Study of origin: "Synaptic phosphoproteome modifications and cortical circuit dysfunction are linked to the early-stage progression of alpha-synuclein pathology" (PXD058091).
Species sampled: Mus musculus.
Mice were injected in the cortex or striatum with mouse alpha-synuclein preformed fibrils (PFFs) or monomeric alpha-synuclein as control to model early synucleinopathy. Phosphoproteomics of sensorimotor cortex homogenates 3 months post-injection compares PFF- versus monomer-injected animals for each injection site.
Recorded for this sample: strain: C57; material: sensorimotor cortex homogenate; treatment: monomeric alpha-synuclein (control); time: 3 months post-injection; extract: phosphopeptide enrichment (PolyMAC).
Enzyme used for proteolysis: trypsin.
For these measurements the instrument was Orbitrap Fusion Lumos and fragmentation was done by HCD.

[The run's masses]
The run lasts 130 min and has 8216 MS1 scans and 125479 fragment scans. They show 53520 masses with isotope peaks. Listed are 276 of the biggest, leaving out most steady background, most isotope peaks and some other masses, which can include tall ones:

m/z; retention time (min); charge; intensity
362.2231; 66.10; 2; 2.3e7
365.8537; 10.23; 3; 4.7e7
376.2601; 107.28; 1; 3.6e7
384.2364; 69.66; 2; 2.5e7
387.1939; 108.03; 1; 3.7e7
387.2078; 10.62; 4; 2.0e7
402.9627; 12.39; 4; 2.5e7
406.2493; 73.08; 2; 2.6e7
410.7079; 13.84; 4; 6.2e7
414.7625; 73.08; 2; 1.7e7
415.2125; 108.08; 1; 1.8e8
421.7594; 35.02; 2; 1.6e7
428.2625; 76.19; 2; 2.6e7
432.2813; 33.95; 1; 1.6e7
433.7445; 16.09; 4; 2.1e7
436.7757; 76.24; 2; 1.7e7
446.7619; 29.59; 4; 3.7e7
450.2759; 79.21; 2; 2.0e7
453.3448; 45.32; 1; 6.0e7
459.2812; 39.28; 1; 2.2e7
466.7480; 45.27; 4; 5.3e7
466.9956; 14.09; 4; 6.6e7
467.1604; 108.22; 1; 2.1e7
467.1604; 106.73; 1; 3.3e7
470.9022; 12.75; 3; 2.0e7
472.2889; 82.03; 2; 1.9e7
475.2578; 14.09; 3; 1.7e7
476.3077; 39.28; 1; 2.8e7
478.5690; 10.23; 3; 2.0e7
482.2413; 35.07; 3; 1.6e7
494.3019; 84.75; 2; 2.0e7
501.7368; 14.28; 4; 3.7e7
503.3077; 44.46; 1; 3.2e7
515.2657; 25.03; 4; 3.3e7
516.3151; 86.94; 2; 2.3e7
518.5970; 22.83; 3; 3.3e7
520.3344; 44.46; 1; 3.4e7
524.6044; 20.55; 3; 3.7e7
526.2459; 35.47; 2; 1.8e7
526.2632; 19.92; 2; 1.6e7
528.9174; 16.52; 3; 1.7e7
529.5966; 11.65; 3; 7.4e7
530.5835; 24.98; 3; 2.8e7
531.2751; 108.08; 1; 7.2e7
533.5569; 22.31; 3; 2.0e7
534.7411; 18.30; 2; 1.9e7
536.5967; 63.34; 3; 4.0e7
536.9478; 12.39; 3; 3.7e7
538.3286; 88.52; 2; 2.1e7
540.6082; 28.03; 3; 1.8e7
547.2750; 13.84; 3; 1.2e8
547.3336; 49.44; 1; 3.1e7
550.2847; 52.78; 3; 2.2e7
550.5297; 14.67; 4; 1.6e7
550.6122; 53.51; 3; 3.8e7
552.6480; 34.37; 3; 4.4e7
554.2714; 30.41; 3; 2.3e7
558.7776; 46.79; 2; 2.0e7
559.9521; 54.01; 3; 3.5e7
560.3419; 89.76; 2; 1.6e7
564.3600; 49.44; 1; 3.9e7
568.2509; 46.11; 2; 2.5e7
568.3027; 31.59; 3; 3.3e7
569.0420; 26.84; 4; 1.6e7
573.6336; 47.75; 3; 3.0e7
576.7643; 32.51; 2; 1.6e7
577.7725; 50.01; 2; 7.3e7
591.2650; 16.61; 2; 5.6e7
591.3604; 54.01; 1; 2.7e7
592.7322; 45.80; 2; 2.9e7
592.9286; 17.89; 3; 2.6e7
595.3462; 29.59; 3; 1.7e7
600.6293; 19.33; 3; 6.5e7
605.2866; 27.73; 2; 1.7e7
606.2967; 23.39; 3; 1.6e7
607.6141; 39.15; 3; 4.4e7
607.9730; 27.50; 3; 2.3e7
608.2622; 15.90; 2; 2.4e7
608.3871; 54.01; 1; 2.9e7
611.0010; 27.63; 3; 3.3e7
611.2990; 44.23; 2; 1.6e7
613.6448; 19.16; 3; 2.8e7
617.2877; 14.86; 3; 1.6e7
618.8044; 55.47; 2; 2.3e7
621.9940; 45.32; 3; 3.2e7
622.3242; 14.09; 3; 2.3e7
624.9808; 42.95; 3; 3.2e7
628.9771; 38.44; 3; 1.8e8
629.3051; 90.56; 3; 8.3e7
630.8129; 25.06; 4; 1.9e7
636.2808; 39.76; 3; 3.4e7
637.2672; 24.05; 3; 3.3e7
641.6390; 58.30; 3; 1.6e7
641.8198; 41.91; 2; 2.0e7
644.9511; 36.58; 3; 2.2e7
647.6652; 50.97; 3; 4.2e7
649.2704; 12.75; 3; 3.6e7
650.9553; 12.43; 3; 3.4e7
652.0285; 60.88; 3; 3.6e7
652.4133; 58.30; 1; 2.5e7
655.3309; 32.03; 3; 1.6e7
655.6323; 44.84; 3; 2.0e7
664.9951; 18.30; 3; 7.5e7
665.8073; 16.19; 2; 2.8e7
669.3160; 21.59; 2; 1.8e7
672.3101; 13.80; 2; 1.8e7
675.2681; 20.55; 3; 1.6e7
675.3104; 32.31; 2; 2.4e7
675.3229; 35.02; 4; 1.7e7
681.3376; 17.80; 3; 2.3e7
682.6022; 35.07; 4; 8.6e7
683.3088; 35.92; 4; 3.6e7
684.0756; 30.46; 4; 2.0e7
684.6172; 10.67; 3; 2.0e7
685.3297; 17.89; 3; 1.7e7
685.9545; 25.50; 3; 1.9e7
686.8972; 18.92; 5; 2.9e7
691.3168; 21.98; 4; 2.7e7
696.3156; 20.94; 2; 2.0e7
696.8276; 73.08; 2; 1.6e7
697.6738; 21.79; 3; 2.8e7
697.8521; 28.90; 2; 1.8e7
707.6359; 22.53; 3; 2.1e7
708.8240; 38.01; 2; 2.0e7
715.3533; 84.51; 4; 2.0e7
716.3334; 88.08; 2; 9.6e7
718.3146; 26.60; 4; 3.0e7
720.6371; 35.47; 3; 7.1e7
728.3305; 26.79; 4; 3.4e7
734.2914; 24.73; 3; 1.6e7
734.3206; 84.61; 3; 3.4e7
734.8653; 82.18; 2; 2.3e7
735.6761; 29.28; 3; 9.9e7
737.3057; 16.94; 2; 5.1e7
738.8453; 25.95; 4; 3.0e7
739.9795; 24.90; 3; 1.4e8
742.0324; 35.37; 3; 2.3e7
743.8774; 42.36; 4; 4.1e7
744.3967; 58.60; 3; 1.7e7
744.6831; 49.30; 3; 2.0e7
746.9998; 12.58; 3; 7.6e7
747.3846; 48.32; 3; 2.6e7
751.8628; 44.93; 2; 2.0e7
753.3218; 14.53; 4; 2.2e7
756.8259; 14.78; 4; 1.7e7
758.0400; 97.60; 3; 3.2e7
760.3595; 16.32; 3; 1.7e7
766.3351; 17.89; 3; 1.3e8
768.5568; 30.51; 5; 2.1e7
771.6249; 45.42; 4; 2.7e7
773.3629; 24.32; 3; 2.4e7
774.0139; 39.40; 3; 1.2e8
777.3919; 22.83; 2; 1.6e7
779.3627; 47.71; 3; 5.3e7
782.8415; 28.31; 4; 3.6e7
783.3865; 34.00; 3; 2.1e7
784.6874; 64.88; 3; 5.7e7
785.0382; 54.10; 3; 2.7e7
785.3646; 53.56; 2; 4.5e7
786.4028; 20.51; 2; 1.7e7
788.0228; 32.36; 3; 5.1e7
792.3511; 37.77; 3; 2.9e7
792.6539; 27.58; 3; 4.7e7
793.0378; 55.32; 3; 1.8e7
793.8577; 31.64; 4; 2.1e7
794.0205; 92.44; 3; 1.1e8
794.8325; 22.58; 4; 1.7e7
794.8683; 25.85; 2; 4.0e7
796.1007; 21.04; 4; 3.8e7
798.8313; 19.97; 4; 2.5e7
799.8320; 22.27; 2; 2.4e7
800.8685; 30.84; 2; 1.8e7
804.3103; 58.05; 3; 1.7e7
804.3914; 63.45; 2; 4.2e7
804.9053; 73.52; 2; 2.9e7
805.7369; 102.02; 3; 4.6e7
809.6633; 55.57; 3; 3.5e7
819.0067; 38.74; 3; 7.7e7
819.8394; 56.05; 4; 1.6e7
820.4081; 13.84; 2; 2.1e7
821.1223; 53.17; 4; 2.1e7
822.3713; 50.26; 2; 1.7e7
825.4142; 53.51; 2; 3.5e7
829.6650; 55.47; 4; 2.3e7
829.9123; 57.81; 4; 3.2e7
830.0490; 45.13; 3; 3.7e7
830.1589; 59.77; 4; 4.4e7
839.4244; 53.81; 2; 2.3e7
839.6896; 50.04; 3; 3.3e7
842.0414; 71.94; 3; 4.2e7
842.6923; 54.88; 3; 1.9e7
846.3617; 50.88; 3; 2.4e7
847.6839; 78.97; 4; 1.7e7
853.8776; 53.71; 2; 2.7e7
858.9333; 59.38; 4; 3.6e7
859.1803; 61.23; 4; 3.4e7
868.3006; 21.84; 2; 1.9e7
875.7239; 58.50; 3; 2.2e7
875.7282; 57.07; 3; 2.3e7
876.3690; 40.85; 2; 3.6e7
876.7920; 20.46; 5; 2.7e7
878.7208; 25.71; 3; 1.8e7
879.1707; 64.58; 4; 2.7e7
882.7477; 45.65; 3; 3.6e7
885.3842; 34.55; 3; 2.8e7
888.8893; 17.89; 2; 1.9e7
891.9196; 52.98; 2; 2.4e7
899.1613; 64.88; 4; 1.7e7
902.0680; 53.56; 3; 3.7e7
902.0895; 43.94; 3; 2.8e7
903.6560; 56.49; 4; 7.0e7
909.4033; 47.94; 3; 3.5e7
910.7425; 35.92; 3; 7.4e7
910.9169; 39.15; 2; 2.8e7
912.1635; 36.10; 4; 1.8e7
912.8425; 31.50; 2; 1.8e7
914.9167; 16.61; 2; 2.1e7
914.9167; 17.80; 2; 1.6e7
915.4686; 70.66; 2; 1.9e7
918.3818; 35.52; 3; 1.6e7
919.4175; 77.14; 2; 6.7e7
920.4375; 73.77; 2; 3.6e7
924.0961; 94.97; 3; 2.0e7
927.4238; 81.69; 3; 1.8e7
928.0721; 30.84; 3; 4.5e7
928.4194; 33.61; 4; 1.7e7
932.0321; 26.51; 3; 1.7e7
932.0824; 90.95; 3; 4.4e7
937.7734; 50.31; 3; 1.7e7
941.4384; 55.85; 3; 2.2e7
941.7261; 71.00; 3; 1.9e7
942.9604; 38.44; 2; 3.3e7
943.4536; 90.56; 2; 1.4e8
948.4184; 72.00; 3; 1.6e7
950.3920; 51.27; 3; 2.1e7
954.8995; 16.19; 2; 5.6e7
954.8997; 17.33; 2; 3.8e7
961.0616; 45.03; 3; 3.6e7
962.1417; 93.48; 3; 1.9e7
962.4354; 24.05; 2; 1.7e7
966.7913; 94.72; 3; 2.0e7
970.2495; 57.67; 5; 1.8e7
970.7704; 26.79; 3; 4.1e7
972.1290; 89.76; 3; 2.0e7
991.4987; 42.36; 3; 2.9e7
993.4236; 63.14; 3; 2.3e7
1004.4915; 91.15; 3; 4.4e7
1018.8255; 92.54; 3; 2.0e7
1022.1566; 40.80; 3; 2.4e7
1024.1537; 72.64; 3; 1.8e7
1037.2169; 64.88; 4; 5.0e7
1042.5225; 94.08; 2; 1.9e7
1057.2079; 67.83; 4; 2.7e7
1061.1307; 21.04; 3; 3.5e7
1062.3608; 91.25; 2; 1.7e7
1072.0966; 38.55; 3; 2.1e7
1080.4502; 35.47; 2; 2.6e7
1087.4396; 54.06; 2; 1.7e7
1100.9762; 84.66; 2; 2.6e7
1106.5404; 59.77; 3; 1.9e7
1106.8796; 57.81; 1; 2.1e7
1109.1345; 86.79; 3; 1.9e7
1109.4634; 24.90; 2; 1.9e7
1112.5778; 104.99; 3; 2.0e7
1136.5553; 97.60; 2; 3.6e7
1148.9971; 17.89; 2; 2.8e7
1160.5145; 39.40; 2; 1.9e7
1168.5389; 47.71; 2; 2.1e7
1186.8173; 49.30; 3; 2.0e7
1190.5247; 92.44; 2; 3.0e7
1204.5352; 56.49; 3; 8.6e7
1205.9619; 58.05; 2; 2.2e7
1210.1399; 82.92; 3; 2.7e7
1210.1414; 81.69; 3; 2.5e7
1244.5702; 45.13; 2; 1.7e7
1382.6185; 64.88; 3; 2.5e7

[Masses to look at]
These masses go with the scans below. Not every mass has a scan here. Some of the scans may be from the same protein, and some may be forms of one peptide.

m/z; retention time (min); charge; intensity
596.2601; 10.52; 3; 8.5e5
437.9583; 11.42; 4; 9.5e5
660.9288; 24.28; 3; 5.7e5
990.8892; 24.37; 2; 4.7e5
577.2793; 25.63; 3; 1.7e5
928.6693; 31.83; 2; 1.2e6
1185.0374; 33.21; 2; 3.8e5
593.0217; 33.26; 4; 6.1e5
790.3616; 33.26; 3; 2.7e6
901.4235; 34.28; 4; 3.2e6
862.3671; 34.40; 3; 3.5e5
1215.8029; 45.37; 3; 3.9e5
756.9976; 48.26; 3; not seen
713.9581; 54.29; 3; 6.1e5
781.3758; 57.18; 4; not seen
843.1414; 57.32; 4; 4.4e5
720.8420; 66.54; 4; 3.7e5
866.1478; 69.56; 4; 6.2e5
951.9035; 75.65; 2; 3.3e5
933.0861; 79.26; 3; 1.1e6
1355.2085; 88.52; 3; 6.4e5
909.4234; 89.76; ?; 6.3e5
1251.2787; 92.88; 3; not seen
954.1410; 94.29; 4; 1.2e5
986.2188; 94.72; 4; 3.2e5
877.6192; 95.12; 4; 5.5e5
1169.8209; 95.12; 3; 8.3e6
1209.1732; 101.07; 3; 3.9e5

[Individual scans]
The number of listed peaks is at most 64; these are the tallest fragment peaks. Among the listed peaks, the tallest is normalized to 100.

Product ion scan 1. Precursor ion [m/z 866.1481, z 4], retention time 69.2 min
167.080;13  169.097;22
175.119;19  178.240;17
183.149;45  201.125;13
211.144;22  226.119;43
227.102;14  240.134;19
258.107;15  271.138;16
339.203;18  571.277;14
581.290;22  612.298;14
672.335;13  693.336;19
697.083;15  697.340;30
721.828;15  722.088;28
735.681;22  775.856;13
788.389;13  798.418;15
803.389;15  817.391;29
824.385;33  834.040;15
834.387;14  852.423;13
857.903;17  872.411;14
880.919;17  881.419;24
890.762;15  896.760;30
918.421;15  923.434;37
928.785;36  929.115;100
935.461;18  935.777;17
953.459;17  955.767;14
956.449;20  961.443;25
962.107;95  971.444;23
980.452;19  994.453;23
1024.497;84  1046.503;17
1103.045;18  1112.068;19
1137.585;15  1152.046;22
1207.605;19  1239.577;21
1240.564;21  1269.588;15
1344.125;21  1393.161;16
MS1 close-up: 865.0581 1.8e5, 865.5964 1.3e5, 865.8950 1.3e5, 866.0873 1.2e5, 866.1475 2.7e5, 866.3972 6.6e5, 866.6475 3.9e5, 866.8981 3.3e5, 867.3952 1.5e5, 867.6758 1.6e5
Rank 1: AAAGPLPPIS[Phospho]ADTRDQFGSSHS[Phospho]LPEVQQHMR selected as M+1
ID confidence: 20%
Not ruled out: AAAGPLPPISADTRDQFGSS[Phospho]HS[Phospho]LPEVQQHMR selected as M+1 - 20%; AAAGPLPPISADTRDQFGS[Phospho]SHS[Phospho]LPEVQQHMR selected as M+1 - 20%; AAAGPLPPISADT[Phospho]RDQFGSSHS[Phospho]LPEVQQHMR selected as M+1 - 10%
These differ only in where the modification sits.
From: Protein piccolo (Pclo, Q9QYX7), if the peptide is right
Assigned peaks (top candidate): 175.119: y1, 271.138: b4, 571.277: y4, 672.335: y11-H3PO4 2+, 798.418: y6, 923.434: b18 2+, 1024.497: y8, 1137.585: y9

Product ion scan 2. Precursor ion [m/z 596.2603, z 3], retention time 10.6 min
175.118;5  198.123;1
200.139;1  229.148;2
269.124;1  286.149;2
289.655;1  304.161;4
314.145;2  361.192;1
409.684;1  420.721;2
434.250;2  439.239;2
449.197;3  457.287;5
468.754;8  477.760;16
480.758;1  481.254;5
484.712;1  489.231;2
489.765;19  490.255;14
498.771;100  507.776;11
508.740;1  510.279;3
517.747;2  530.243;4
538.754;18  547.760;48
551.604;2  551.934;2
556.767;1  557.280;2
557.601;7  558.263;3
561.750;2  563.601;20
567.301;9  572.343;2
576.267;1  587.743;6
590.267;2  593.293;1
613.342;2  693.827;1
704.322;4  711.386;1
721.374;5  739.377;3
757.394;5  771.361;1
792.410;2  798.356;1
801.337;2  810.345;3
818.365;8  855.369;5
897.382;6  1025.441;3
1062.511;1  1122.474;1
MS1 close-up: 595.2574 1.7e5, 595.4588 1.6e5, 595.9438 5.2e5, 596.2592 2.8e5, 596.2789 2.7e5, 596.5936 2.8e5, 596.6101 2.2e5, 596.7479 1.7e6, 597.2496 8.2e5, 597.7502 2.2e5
Rank 1: RGPGAAGPGASGS[Phospho]GHGEER
ID confidence: 60%
Not ruled out: RGPGAAGPGAS[Phospho]GSGHGEER - 35%
These differ only in where the modification sits.
From: Alpha-2A adrenergic receptor (Adra2a, Q01338)
Assigned peaks (top candidate): 175.118: y1, 286.149: y2-H2O, 304.161: y2, 314.145: y5 2+, 361.192: b9 2+, 439.239: b5, 449.197: y9-H3PO4 2+, 484.712: y10-H3PO4 2+, 510.279: b6, 561.750: y12-H3PO4 2+, 563.601: precursor-H3PO4 3+, 567.301: b7, 721.374: b9, 792.410: b10, 810.345: y8-H3PO4, 897.382: y9-H3PO4, 1025.441: y11-H3PO4, 1062.511: b14-H3PO4

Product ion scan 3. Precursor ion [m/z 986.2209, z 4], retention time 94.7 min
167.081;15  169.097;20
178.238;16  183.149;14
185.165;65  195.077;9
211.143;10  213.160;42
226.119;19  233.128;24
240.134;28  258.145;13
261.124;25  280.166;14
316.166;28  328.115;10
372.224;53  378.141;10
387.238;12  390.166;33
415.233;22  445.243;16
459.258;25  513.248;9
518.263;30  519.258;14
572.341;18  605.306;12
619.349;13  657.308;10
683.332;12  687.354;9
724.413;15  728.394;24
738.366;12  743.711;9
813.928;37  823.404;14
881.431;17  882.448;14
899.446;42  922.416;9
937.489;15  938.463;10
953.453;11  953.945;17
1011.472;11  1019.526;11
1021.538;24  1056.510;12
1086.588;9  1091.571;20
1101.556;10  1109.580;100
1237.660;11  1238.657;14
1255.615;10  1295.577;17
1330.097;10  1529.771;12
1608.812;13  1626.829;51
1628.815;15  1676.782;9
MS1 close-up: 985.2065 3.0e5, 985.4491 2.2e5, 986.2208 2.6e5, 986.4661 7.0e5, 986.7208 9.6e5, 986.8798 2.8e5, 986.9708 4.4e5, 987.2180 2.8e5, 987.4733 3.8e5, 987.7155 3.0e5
Rank 1: VLYS[Phospho]PIS[Phospho]PLS[Phospho]PGHALEPAFVPYEKPLPDDISPQK
ID confidence: 85%
Not ruled out: nothing close
From: Protein piccolo (Pclo, Q9QYX7)
Assigned peaks: 169.097: int. PA, 183.149: int. PI-CO, 185.165: a2, 211.143: int. PI, 213.160: b2, 226.119: int. PQ, 233.128: int. PY-CO, 258.145: y2-NH3, 261.124: int. PY, 316.166: int. PAF, 328.115: int. PDD, 372.224: y3, 378.141: int. S[Phospho]PI, 390.166: int. PYE, 415.233: int. PAFV, 445.243: b4-H3PO4, 459.258: y4, 518.263: int. PYEK, 572.341: y5, 605.306: int. PGHALE, 619.349: y11 2+, 687.354: y6, 728.394: int. PYEKPL, 813.928: y14 2+, 881.431: y8-H2O, 882.448: y24 3+, 899.446: y8, 1091.571: y10-H2O, 1109.580: y10, 1237.660: y11, 1238.657: y11 isotope, 1529.771: y13, 1608.812: y14-H2O, 1626.829: y14, 1676.782: b29-H2O 2+

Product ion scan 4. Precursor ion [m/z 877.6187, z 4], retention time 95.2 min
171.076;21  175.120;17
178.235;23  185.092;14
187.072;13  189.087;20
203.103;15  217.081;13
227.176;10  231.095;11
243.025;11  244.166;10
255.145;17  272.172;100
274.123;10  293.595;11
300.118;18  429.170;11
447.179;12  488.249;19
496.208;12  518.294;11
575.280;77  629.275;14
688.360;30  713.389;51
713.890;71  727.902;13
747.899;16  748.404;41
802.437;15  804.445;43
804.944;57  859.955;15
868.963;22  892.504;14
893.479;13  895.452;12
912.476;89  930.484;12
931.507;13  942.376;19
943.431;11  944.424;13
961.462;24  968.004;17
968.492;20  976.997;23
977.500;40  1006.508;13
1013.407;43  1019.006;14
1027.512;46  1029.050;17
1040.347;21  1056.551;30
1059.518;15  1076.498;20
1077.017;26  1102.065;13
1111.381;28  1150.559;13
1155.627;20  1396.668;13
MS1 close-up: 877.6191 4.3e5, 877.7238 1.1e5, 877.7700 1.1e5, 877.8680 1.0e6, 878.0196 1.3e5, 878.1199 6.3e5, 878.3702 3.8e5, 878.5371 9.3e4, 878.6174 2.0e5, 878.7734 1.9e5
Rank 1: STEES[Phospho]LS[Phospho]EDAFTESELS[Phospho]PIREELLSSEPR
ID confidence: 85%
Not ruled out: S[Phospho]TEESLS[Phospho]EDAFTESELS[Phospho]PIREELLSSEPR - 5%
These differ only in where the modification sits.
From: Oxidation resistance protein 1 (Oxr1, Q4KMM3)
Assigned peaks (top candidate): 171.076: b2-H2O, 175.120: y1, 187.072: int. DA, 189.087: b2, 203.103: int. TE-CO, 217.081: int. ES, 227.176: int. LL, 231.095: int. TE, 255.145: y2-NH3, 272.172: y2, 300.118: b3-H2O, 447.179: b4, 488.249: y4, 575.280: y5, 629.275: b6-H3PO4, 688.360: y6, 713.389: y12 2+, 713.890: y12 2+ isotope, 747.899: y13-H3PO4 2+, 804.445: y14-H3PO4 2+, 804.944: y14-H3PO4 2+ isotope, 868.963: y15-H3PO4 2+, 912.476: y8-H2O, 930.484: y8, 961.462: y16 2+, 976.997: y17-H3PO4 2+, 977.500: y17-H3PO4 2+ isotope, 1027.512: y18-H3PO4 2+, 1040.347: b9-H3PO4, 1059.518: y9, 1076.498: y18 2+, 1111.381: b10-H3PO4

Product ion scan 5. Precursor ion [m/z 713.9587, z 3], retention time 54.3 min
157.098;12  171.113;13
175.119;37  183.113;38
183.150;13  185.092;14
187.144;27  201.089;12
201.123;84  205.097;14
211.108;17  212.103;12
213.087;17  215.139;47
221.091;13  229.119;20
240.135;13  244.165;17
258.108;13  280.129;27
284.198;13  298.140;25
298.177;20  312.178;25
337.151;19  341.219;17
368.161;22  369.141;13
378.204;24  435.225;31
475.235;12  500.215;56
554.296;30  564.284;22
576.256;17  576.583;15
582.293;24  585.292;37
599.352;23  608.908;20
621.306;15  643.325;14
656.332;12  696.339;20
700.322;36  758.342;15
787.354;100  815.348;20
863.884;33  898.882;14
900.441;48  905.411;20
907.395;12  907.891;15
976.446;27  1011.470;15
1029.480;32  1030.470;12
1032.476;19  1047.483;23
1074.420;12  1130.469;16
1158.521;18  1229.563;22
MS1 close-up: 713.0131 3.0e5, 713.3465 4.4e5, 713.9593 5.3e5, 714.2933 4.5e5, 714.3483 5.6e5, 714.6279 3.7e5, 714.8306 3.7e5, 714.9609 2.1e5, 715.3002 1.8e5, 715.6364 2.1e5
Rank 1: EVSPDS[Phospho]SEAEELSDC[Carbamidomethyl]LHR
ID confidence: 60%
Not ruled out: EVSPDSS[Phospho]EAEELSDC[Carbamidomethyl]LHR - 25%; EVS[Phospho]PDSSEAEELSDC[Carbamidomethyl]LHR - 10%
These differ only in where the modification sits.
From: Chloride channel CLIC-like protein 1 (Clcc1, Q99LI2)
Assigned peaks (top candidate): 175.119: y1, 201.123: a2, 211.108: b2-H2O, 229.119: b2, 298.140: b3-H2O, 312.178: y2, 585.292: y4, 608.908: y15 3+, 700.322: y5, 787.354: y6, 815.348: y14-H3PO4 2+, 900.441: y7, 907.395: y16-H3PO4 2+, 907.891: y16-H3PO4 2+ isotope, 1011.470: y8-H2O, 1029.480: y8, 1158.521: y9, 1229.563: y10

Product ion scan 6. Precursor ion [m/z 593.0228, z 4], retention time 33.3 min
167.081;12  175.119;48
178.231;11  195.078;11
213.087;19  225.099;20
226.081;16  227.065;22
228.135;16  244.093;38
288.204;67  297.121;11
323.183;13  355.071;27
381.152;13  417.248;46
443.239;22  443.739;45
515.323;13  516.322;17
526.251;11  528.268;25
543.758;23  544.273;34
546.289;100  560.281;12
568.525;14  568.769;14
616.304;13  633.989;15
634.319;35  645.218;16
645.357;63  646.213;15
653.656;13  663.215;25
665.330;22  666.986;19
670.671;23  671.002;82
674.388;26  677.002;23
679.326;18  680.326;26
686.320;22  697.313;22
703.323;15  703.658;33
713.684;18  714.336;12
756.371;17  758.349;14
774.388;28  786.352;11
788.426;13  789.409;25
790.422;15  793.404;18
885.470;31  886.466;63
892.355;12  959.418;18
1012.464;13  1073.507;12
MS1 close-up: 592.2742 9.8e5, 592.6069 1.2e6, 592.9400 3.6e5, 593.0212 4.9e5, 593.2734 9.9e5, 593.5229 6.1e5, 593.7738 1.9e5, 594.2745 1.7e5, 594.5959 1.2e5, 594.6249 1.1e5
Rank 1: DQQGQELKRDS[Phospho]ETEVEELR
ID confidence: 55%
Not ruled out: DQQGQELKRDSET[Phospho]EVEELR - 40%
These differ only in where the modification sits.
From: Oxidation resistance protein 1 (Oxr1, Q4KMM3)
Assigned peaks (top candidate): 175.119: y1, 226.081: b2-H2O, 227.065: b2-NH3, 244.093: b2, 288.204: y2, 323.183: y5 2+, 417.248: y3, 546.289: y4, 568.525: precursor-H3PO4 4+, 645.357: y5, 1073.507: y9-H3PO4

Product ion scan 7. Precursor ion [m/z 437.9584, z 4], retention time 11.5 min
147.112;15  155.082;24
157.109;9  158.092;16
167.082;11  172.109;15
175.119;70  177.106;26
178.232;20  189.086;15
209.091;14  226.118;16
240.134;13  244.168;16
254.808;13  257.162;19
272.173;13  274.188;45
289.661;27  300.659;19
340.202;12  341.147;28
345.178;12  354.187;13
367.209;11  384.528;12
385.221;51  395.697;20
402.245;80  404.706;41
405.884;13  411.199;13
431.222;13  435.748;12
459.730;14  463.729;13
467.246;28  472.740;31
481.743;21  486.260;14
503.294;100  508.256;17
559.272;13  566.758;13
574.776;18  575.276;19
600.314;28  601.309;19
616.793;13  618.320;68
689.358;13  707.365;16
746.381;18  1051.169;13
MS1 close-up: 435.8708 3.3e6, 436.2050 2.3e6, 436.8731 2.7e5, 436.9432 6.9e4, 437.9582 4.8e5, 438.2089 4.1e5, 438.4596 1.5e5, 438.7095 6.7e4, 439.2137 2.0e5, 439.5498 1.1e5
Rank 1: RS[Phospho]HSKETPGADTQVR
ID confidence: 55%
Not ruled out: RSHS[Phospho]KETPGADTQVR - 35%; RSHSKET[Phospho]PGADTQVR - 10%
These differ only in where the modification sits.
From: Voltage-dependent N-type calcium channel subunit alpha-1B (Cacna1b, O55017)
Assigned peaks (top candidate): 155.082: int. PG, 157.109: y1-H2O, 158.092: y1-NH3, 175.119: y1, 226.118: int. PGA, 257.162: y2-NH3, 274.188: y2, 289.661: b5-H3PO4 2+, 300.659: y5-H2O 2+, 341.147: int. PGAD, 345.178: y6 2+, 354.187: b6-H3PO4 2+, 385.221: y3-NH3, 402.245: y3, 404.706: b7-H3PO4 2+, 472.740: y9 2+, 481.743: b9-H3PO4 2+, 503.294: y4, 574.776: b11-H3PO4 2+, 575.276: b11-H3PO4 2+ isotope, 600.314: y5-H2O, 601.309: y11 2+, 618.320: y5, 689.358: y6, 707.365: b6-H3PO4, 746.381: y7

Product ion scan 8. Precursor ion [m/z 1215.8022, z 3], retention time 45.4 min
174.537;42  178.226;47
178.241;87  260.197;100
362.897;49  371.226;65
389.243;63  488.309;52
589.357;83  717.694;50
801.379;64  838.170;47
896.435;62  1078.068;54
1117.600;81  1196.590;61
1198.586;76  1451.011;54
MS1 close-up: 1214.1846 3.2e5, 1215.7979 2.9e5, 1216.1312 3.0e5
Rank 1: not identified

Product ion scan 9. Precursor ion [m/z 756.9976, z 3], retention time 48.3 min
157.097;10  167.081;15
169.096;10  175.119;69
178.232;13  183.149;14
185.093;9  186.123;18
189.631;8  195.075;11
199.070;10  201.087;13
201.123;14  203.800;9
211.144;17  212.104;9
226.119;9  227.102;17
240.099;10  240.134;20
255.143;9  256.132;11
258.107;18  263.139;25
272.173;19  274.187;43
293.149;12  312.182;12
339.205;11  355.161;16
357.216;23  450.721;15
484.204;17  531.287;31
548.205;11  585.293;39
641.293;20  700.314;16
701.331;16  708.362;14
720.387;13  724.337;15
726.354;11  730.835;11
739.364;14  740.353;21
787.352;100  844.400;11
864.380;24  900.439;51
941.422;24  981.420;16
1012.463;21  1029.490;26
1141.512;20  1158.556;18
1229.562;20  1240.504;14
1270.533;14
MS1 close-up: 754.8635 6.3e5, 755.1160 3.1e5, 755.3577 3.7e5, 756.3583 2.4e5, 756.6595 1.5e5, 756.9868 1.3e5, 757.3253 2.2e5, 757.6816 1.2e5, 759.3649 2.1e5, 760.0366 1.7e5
Rank 1: KEVS[Phospho]PDSSEAEELSDC[Carbamidomethyl]LHR selected as M+1
ID confidence: 65%
Not ruled out: KEVSPDS[Phospho]SEAEELSDC[Carbamidomethyl]LHR selected as M+1 - 10%; KEVSPDSS[Phospho]EAEELSDC[Carbamidomethyl]LHR selected as M+1 - 10%
These differ only in where the modification sits.
From: Chloride channel CLIC-like protein 1 (Clcc1, Q99LI2)
Assigned peaks (top candidate): 175.119: y1, 201.087: int. EA, 201.123: int. LS, 240.134: b2-H2O, 293.149: y4 2+, 312.182: y2, 339.205: b3-H2O, 357.216: b3, 450.721: y7 2+, 585.293: y4, 700.314: y5, 787.352: y6, 900.439: y7, 941.422: b9-H3PO4, 1012.463: b10-H3PO4, 1029.490: y8, 1141.512: b11-H3PO4, 1229.562: y10, 1270.533: b12-H3PO4

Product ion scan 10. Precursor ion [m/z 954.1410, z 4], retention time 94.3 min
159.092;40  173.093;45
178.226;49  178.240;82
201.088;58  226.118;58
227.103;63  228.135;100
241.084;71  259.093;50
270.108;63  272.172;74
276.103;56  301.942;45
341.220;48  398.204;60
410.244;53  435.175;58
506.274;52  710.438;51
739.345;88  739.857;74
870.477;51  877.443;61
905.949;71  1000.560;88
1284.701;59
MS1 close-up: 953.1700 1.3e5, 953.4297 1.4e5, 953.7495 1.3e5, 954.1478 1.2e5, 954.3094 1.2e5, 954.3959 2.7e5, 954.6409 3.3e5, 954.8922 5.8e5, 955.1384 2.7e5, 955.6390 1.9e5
Rank 1: AEEEEC[Carbamidomethyl]ENDGVGGSLLC[Carbamidomethyl]SYGT[Phospho]PPDS[Phospho]PGNLLSFPR
ID confidence: 15%
Not ruled out: AEEEEC[Carbamidomethyl]ENDGVGGSLLC[Carbamidomethyl]S[Phospho]YGTPPDS[Phospho]PGNLLSFPR - 10%; AEEEEC[Carbamidomethyl]ENDGVGGS[Phospho]LLC[Carbamidomethyl]SYGTPPDS[Phospho]PGNLLSFPR - 10%; AEEEEC[Carbamidomethyl]ENDGVGGSLLC[Carbamidomethyl]S[Phospho]YGT[Phospho]PPDSPGNLLSFPR - 5%
These differ only in where the modification sits.
From: Phosphatidylinositol 5-phosphate 4-kinase type-2 beta (Pip4k2b, Q80XI4), if the peptide is right
Assigned peaks (top candidate): 173.093: a2, 201.088: b2, 272.172: y2, 506.274: y4, 1000.560: y9

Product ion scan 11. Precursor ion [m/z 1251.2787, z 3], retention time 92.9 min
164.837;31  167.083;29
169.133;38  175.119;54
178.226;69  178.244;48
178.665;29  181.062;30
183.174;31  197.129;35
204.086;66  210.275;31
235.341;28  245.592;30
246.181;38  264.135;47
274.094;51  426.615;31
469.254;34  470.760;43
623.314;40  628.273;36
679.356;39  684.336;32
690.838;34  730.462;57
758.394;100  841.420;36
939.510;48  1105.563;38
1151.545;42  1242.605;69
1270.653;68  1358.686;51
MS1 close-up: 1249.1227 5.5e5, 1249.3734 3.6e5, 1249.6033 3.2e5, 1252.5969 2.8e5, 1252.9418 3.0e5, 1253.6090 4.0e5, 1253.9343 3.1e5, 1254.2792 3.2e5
Rank 1: no reliable match

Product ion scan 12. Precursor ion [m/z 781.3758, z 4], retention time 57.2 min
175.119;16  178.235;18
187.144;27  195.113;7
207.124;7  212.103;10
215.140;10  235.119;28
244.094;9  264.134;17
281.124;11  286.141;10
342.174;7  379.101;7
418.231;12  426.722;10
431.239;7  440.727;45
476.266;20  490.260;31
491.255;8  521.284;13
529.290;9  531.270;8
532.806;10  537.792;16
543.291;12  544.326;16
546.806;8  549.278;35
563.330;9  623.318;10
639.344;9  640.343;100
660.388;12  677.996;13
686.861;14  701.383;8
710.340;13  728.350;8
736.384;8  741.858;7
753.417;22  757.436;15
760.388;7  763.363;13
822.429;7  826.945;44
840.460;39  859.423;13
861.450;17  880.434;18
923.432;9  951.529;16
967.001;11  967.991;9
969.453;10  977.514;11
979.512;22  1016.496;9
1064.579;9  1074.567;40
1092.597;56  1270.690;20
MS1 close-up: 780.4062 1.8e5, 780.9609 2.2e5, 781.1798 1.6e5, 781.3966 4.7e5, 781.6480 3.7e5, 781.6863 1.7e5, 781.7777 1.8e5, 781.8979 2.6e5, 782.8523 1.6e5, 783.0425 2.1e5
Rank 1: none found

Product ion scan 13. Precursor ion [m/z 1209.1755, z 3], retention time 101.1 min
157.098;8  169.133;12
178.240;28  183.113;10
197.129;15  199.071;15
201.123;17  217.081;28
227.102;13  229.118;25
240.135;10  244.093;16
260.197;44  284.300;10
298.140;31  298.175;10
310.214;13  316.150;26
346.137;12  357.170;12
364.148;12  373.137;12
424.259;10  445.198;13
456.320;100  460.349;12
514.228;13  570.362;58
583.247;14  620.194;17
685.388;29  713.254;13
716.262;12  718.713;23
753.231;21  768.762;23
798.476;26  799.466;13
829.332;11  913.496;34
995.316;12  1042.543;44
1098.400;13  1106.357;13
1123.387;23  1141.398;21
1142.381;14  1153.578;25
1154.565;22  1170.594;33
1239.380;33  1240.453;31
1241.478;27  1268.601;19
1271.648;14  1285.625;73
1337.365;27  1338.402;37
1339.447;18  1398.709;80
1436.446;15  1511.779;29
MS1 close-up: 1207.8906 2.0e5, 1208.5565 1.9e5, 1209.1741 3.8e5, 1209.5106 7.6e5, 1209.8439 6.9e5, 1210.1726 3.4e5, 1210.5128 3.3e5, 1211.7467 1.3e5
Rank 1: TGGGGGAS[Phospho]GS[Phospho]DEDEVSEVESFILDQEDLDNPVLK
ID confidence: 45%
Not ruled out: T[Phospho]GGGGGAS[Phospho]GSDEDEVSEVESFILDQEDLDNPVLK - 25%; T[Phospho]GGGGGASGS[Phospho]DEDEVSEVESFILDQEDLDNPVLK - 15%
These differ only in where the modification sits.
From: Ankyrin repeat and KH domain containing 1 (Ankhd1, E9PUR0)
Assigned peaks (top candidate): 169.133: int. PV-CO, 197.129: int. PV, 199.071: int. SE-H2O, 201.123: int. EV-CO, 217.081: int. SE, 229.118: int. EV, 244.093: int. DQ, 260.197: y2, 298.140: int. EVS-H2O, 310.214: int. PVL, 316.150: int. EVS, 364.148: int. ESF, 373.137: int. DQE, 456.320: y4, 570.362: y5, 685.388: y6, 798.476: y7, 913.496: y8, 995.316: b12-H3PO4, 1042.543: y9, 1153.578: y10-NH3, 1170.594: y10, 1239.380: b14-H3PO4, 1268.601: y11-NH3, 1285.625: y11, 1337.365: b14, 1398.709: y12, 1436.446: b15, 1511.779: y13

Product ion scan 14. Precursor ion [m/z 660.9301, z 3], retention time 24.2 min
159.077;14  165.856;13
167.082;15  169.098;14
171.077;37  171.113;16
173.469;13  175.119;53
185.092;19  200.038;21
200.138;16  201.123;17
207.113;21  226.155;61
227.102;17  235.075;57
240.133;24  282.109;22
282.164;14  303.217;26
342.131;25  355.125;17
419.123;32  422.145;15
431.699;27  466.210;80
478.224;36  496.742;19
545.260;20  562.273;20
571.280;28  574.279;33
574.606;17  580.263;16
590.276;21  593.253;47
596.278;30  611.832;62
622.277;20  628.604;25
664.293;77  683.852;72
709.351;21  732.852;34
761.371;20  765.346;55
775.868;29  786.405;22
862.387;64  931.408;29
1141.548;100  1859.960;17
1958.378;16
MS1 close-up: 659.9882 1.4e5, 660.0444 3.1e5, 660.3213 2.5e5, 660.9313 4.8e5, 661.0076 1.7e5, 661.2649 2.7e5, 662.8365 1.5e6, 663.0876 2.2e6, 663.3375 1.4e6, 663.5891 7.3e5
Rank 1: SM[Oxidation]S[Phospho]DPKPLS[Phospho]PTADESSR
ID confidence: 90%
Not ruled out: S[Phospho]M[Oxidation]SDPKPLS[Phospho]PTADESSR - 10%
These differ only in where the modification sits.
From: Protein piccolo (Pclo, Q9QYX7)
Assigned peaks (top candidate): 171.077: b2-CH4SO, 175.119: y1, 226.155: int. PK, 235.075: b2, 419.123: b4-H3PO4, 431.699: y8 2+, 466.210: y9-H3PO4 2+, 478.224: y4, 571.280: y11-H3PO4 2+, 593.253: y5, 664.293: y6, 683.852: y13-H3PO4 2+, 732.852: y13 2+, 765.346: y7, 862.387: y8, 931.408: y9-H3PO4, 1141.548: y11-H3PO4

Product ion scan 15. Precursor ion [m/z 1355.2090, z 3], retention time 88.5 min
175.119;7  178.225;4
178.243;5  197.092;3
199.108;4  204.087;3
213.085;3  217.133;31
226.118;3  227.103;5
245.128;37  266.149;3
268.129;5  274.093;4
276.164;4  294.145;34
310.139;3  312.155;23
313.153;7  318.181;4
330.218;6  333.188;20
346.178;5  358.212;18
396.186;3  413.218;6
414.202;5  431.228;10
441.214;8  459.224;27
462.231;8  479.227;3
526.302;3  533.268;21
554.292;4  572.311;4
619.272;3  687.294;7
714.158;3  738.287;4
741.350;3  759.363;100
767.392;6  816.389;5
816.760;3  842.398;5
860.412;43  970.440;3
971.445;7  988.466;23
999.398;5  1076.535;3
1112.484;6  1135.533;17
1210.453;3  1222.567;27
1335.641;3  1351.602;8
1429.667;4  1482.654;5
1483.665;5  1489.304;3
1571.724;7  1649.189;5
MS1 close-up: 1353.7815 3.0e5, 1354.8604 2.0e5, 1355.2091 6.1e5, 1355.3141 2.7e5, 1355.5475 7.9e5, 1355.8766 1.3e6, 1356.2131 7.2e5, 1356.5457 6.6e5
Rank 1: [Acetyl]-ATPFLPS[Phospho]GATTGDS[Phospho]GGELSSGDDSGDMESFQTPEAEGTR
ID confidence: 10%
Not ruled out: [Acetyl]-ATPFLPS[Phospho]GATTGDSGGELSSGDDS[Phospho]GDMESFQTPEAEGTR - 5%; [Acetyl]-ATPFLPSGATTGDSGGELS[Phospho]SGDDS[Phospho]GDMESFQTPEAEGTR - 5%; [Acetyl]-ATPFLPSGAT[Phospho]TGDS[Phospho]GGELSSGDDSGDMESFQTPEAEGTR - 5%
These differ only in where the modification sits.
From: Acyl-CoA-binding domain-containing protein 6 (Acbd6, Q9D061), if the peptide is right
Assigned peaks (top candidate): 175.119: y1, 197.092: b2-H2O, 199.108: int. TP, 217.133: int. PF-CO, 227.103: int. PE, 245.128: int. PF, 276.164: y2, 294.145: b3-H2O, 312.155: b3, 333.188: y3, 346.178: int. TPF, 358.212: int. PFL, 431.228: a4, 441.214: b4-H2O, 459.224: b4, 462.231: y4, 533.268: y5, 554.292: b5-H2O, 572.311: b5, 741.350: y7-H2O, 759.363: y7, 842.398: y8-H2O, 860.412: y8, 971.445: y9-NH3, 988.466: y9, 1135.533: y10, 1222.567: y11, 1351.602: y12, 1482.654: y13, 1483.665: y13 isotope

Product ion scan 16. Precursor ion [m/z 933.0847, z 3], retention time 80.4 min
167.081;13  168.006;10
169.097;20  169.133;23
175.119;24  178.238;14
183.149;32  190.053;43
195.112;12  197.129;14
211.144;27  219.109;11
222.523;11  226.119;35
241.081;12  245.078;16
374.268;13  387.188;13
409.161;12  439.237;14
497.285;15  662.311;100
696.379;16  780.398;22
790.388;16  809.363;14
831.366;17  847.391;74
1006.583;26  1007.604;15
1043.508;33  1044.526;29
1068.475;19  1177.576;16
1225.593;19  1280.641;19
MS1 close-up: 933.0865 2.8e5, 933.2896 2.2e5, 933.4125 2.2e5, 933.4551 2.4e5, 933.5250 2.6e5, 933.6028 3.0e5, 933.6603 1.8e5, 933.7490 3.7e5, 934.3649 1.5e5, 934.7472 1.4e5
Rank 1: IPIVAQNSEEES[Phospho]PLS[Phospho]PVGQPMGMAR
ID confidence: 45%
Not ruled out: IPIVAQNS[Phospho]EEESPLS[Phospho]PVGQPMGMAR - 10%
These differ only in where the modification sits.
From: Protein piccolo (Pclo, Q9QYX7), if the peptide is right
Assigned peaks (top candidate): 175.119: y1, 183.149: a2, 211.144: b2, 662.311: y6, 847.391: y8, 1043.508: y10

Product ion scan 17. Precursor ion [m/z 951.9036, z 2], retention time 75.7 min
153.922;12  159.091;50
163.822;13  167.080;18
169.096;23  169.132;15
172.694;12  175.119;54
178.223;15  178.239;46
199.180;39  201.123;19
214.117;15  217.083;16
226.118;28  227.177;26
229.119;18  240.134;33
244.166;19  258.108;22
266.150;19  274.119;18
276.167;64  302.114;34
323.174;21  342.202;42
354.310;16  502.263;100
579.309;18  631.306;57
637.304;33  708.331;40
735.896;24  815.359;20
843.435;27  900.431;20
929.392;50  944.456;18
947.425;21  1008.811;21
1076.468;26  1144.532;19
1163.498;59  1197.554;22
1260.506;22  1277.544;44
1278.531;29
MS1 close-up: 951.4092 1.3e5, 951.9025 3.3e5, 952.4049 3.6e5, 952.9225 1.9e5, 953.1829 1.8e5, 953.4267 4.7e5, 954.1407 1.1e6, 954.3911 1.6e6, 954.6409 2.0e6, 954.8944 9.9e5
Rank 1: LLDWNSFNS[Phospho]DEPETR
ID confidence: 99%
Not ruled out: nothing close
From: C2 calcium-dependent domain containing 5 (C2cd5, A0A0N4SW58)
Assigned peaks: 159.091: Imm-W, 175.119: y1, 199.180: a2, 201.123: int. LD-CO, 227.177: b2, 229.119: int. LD, 274.119: int. DW-CO, 276.167: y2, 302.114: int. DW, 342.202: b3, 502.263: y4, 631.306: y5, 815.359: y7-H3PO4, 929.392: y8-H3PO4, 1076.468: y9-H3PO4, 1163.498: y10-H3PO4, 1277.544: y11-H3PO4

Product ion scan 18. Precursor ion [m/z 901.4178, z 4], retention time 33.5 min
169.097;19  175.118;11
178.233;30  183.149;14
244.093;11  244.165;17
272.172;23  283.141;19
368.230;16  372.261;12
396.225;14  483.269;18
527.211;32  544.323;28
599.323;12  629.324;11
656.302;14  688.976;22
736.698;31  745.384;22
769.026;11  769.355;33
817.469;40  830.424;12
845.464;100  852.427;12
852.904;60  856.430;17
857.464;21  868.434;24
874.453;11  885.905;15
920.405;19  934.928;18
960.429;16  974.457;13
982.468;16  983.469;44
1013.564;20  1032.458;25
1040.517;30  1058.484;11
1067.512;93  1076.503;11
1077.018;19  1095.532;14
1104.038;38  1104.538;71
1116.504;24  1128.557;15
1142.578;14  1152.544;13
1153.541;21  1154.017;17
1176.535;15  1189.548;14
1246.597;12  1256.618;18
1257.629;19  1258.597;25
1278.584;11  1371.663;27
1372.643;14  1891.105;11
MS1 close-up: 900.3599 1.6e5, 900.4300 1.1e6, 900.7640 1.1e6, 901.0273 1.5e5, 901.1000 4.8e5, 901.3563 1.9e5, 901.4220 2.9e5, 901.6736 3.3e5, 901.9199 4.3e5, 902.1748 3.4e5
Rank 1: ASAPRPPPAPADGADPAPVEESEARPDGEGS[Phospho]PSKGR
ID confidence: 80%
Not ruled out: ASAPRPPPAPADGADPAPVEES[Phospho]EARPDGEGSPSKGR - 10%
These differ only in where the modification sits.
From: Breakpoint cluster region protein (Bcr, Q6PAJ1)
Assigned peaks (top candidate): 175.118: y1, 244.093: int. ADG, 483.269: b5, 527.211: int. PADGAD, 544.323: y5, 817.469: a9, 845.464: b9, 856.430: y9-H3PO4, 868.434: b19 2+, 934.928: y18-H3PO4 2+, 983.469: y19-H3PO4 2+, 1013.564: b11, 1032.458: y19 2+, 1067.512: y21-H3PO4 2+, 1116.504: y21 2+, 1128.557: b12, 1256.618: b14, 1257.629: b14 isotope, 1258.597: b26-H2O 2+, 1371.663: b15

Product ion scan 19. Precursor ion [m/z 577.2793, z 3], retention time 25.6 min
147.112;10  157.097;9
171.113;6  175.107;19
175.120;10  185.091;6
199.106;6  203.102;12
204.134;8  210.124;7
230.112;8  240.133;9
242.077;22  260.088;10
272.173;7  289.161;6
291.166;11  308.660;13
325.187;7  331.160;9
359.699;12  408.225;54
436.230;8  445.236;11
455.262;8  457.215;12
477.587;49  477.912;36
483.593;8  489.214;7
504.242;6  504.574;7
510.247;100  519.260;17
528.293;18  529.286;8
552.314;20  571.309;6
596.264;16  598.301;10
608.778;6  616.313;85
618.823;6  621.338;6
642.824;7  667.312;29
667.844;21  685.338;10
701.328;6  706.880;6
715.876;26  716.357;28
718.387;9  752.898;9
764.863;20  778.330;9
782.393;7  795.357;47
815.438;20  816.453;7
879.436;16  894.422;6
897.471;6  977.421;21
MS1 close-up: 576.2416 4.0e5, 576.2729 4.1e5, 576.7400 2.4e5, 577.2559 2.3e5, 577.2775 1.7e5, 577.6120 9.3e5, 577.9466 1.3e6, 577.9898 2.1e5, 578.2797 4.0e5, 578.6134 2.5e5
Rank 1: GHSLSGQDTEGKPMSAK
ID confidence: 25%
Not ruled out: NTAGTGRMSASRNYSR selected as M+1 - 5%
The evidence is split between these peptides.
From: Laidx (Gm61593, A0A6B9UF22), if the peptide is right
Assigned peaks (top candidate): 147.112: y1, 359.699: y7 2+, 667.312: b7, 718.387: y7

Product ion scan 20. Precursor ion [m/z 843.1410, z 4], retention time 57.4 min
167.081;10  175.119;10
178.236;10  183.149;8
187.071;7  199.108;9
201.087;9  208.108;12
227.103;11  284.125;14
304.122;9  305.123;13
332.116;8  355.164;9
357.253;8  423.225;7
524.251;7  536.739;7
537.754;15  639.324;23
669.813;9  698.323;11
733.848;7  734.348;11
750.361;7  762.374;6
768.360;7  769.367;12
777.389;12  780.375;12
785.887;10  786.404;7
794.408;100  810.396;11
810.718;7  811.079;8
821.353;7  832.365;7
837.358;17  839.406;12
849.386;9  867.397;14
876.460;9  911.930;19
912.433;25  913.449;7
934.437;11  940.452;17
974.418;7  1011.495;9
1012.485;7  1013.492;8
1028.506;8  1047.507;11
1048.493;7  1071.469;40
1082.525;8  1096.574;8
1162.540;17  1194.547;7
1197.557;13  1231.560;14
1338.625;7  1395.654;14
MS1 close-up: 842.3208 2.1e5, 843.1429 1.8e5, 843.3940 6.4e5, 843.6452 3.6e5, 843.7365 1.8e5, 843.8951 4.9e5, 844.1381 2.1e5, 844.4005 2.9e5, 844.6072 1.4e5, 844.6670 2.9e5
Rank 1: SLEKGPS[Phospho]LSVDPEGAPSTAAGPGLPHGEGSTAC[Carbamidomethyl]R
ID confidence: 35%
Not ruled out: SLEKGPSLS[Phospho]VDPEGAPSTAAGPGLPHGEGSTAC[Carbamidomethyl]R - 30%; S[Phospho]LEKGPSLSVDPEGAPSTAAGPGLPHGEGSTAC[Carbamidomethyl]R - 20%
These differ only in where the modification sits.
From: Voltage-dependent N-type calcium channel subunit alpha-1B (Cacna1b, O55017)
Assigned peaks (top candidate): 175.119: y1, 284.125: int. PEG, 355.164: int. PEGA, 669.813: y13 2+, 698.323: y14 2+, 733.848: y15 2+, 734.348: y15 2+ isotope, 769.367: y16 2+, 837.358: y8, 911.930: y19 2+, 912.433: y19 2+ isotope, 974.418: y9, 1012.485: b32 3+, 1071.469: y10, 1338.625: y13, 1395.654: y14

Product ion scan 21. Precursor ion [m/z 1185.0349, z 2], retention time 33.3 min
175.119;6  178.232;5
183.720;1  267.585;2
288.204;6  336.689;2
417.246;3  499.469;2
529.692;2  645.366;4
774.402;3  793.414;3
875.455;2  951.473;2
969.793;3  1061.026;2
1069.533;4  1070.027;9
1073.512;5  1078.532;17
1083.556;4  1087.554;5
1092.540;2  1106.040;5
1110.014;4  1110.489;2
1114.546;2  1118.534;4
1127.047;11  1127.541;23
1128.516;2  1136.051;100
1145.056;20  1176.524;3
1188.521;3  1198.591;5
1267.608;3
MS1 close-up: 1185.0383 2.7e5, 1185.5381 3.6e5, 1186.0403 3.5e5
Rank 1: DQQGQELKRDS[Phospho]ETEVEELR
ID confidence: 95%
Not ruled out: nothing close
From: Oxidation resistance protein 1 (Oxr1, Q4KMM3)
Assigned peaks: 175.119: y1, 288.204: y2, 417.246: y3, 645.366: y5, 774.402: y6, 793.414: y13-H3PO4 2+, 875.455: y7, 1073.512: y9-H3PO4, 1078.532: y18-H3PO4 2+, 1083.556: b9, 1118.534: y18-H2O 2+, 1127.541: y18 2+, 1136.051: precursor-H3PO4 2+, 1176.524: precursor-NH3 2+, 1188.521: y10-H3PO4, 1198.591: b10, 1267.608: b11-H3PO4

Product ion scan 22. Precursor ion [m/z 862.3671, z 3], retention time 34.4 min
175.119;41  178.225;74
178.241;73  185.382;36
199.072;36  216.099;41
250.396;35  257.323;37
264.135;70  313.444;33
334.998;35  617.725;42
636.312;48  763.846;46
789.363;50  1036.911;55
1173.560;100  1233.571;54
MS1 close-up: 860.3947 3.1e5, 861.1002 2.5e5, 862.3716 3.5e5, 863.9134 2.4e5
Rank 1: unassigned

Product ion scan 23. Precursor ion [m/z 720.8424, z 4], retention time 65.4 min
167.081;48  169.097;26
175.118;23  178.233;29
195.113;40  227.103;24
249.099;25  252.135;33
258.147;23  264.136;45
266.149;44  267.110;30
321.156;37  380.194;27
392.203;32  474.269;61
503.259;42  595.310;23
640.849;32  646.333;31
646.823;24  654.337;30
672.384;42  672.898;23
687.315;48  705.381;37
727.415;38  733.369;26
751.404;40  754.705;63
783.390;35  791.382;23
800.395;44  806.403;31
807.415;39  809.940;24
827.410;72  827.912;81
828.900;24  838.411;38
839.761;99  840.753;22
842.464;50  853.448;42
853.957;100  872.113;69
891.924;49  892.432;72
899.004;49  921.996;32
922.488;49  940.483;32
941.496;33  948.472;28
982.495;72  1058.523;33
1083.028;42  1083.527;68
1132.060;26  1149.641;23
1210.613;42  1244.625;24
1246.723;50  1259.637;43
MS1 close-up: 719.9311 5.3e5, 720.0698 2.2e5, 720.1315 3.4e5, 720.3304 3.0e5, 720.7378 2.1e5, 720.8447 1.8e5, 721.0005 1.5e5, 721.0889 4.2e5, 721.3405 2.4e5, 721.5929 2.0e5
Rank 1: ISS[Phospho]PPGPPGDLEDEEGLKHLQQEAEK
ID confidence: 60%
Not ruled out: IS[Phospho]SPPGPPGDLEDEEGLKHLQQEAEK - 25%
These differ only in where the modification sits.
From: GRB10-interacting GYF protein 1 (Gigyf1, Q99MR1)
Assigned peaks (top candidate): 258.147: y2-H2O, 640.849: y11 2+, 705.381: y12 2+, 754.705: y20 3+, 827.410: y14 2+, 827.912: y14 2+ isotope, 838.411: y23 3+, 891.924: y15 2+, 892.432: y15 2+ isotope, 948.472: y16 2+, 982.495: y8, 1083.028: y19 2+, 1083.527: y19 2+ isotope

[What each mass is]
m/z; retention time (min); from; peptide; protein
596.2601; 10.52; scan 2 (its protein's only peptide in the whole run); RGPGAAGPGASGS[Phospho]GHGEER (site uncertain); Adra2a (rests on one peptide)
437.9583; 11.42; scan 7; RS[Phospho]HSKETPGADTQVR (site uncertain); Cacna1b
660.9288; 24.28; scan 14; SM[Oxidation]S[Phospho]DPKPLS[Phospho]PTADESSR (site uncertain); Pclo
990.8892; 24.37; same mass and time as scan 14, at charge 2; SM[Oxidation]S[Phospho]DPKPLS[Phospho]PTADESSR (site uncertain); Pclo
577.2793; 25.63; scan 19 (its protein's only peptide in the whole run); GHSLSGQDTEGKPMSAK (only a guess); Laidx (A0A6B9UF22), if the peptide is right (rests on one peptide)
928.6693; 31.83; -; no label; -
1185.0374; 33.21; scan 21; DQQGQELKRDS[Phospho]ETEVEELR; Oxr1
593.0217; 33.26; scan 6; DQQGQELKRDS[Phospho]ETEVEELR (site uncertain); Oxr1
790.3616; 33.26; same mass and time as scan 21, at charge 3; DQQGQELKRDS[Phospho]ETEVEELR; Oxr1
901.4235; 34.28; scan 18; ASAPRPPPAPADGADPAPVEESEARPDGEGS[Phospho]PSKGR (site uncertain); Bcr
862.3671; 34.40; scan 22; no label; -
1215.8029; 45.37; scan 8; no label; -
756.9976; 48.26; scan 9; KEVS[Phospho]PDSSEAEELSDC[Carbamidomethyl]LHR selected as M+1 (site uncertain); Clcc1
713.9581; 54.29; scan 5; EVSPDS[Phospho]SEAEELSDC[Carbamidomethyl]LHR (site uncertain); Clcc1
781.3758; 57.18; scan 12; no label; -
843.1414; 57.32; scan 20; SLEKGPS[Phospho]LSVDPEGAPSTAAGPGLPHGEGSTAC[Carbamidomethyl]R (site uncertain); Cacna1b
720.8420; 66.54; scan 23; ISS[Phospho]PPGPPGDLEDEEGLKHLQQEAEK (site uncertain); Gigyf1
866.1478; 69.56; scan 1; AAAGPLPPIS[Phospho]ADTRDQFGSSHS[Phospho]LPEVQQHMR selected as M+1 (only a guess); Pclo, if the peptide is right
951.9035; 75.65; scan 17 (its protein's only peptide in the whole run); LLDWNSFNS[Phospho]DEPETR; C2cd5 (rests on one peptide)
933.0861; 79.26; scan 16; IPIVAQNSEEES[Phospho]PLS[Phospho]PVGQPMGMAR (only a guess); Pclo, if the peptide is right
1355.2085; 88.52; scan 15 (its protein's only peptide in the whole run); [Acetyl]-ATPFLPS[Phospho]GATTGDS[Phospho]GGELSSGDDSGDMESFQTPEAEGTR (only a guess); Acbd6, if the peptide is right (rests on one peptide)
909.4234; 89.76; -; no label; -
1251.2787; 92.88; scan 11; no label; -
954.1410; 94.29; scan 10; AEEEEC[Carbamidomethyl]ENDGVGGSLLC[Carbamidomethyl]SYGT[Phospho]PPDS[Phospho]PGNLLSFPR (only a guess); Pip4k2b, if the peptide is right
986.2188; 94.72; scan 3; VLYS[Phospho]PIS[Phospho]PLS[Phospho]PGHALEPAFVPYEKPLPDDISPQK; Pclo
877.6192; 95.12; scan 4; STEES[Phospho]LS[Phospho]EDAFTESELS[Phospho]PIREELLSSEPR (site uncertain); Oxr1
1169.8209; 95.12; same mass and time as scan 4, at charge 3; STEES[Phospho]LS[Phospho]EDAFTESELS[Phospho]PIREELLSSEPR (site uncertain); Oxr1
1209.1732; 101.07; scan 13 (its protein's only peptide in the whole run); TGGGGGAS[Phospho]GS[Phospho]DEDEVSEVESFILDQEDLDNPVLK (site uncertain); Ankhd1 (rests on one peptide)

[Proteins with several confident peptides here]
- Scans 3 and 14: 2 peptides of Protein piccolo (Pclo, Q9QYX7). These scans cover residues 3552-3585 and 3608-3624 of its 5068 residues. Scans 1 and 16 may belong here too.
- Scans 4, 6 and 21: 2 peptides of Oxidation resistance protein 1 (Oxr1, Q4KMM3). These scans cover residues 330-358 and 478-496 of its 866 residues.
- Scans 5 and 9: 2 peptides of Chloride channel CLIC-like protein 1 (Clcc1, Q99LI2). These scans cover residues 52-70 of its 539 residues.
- Scans 7 and 20: 2 peptides of Voltage-dependent N-type calcium channel subunit alpha-1B (Cacna1b, O55017). These scans cover residues 889-903 and 2056-2089 of its 2327 residues.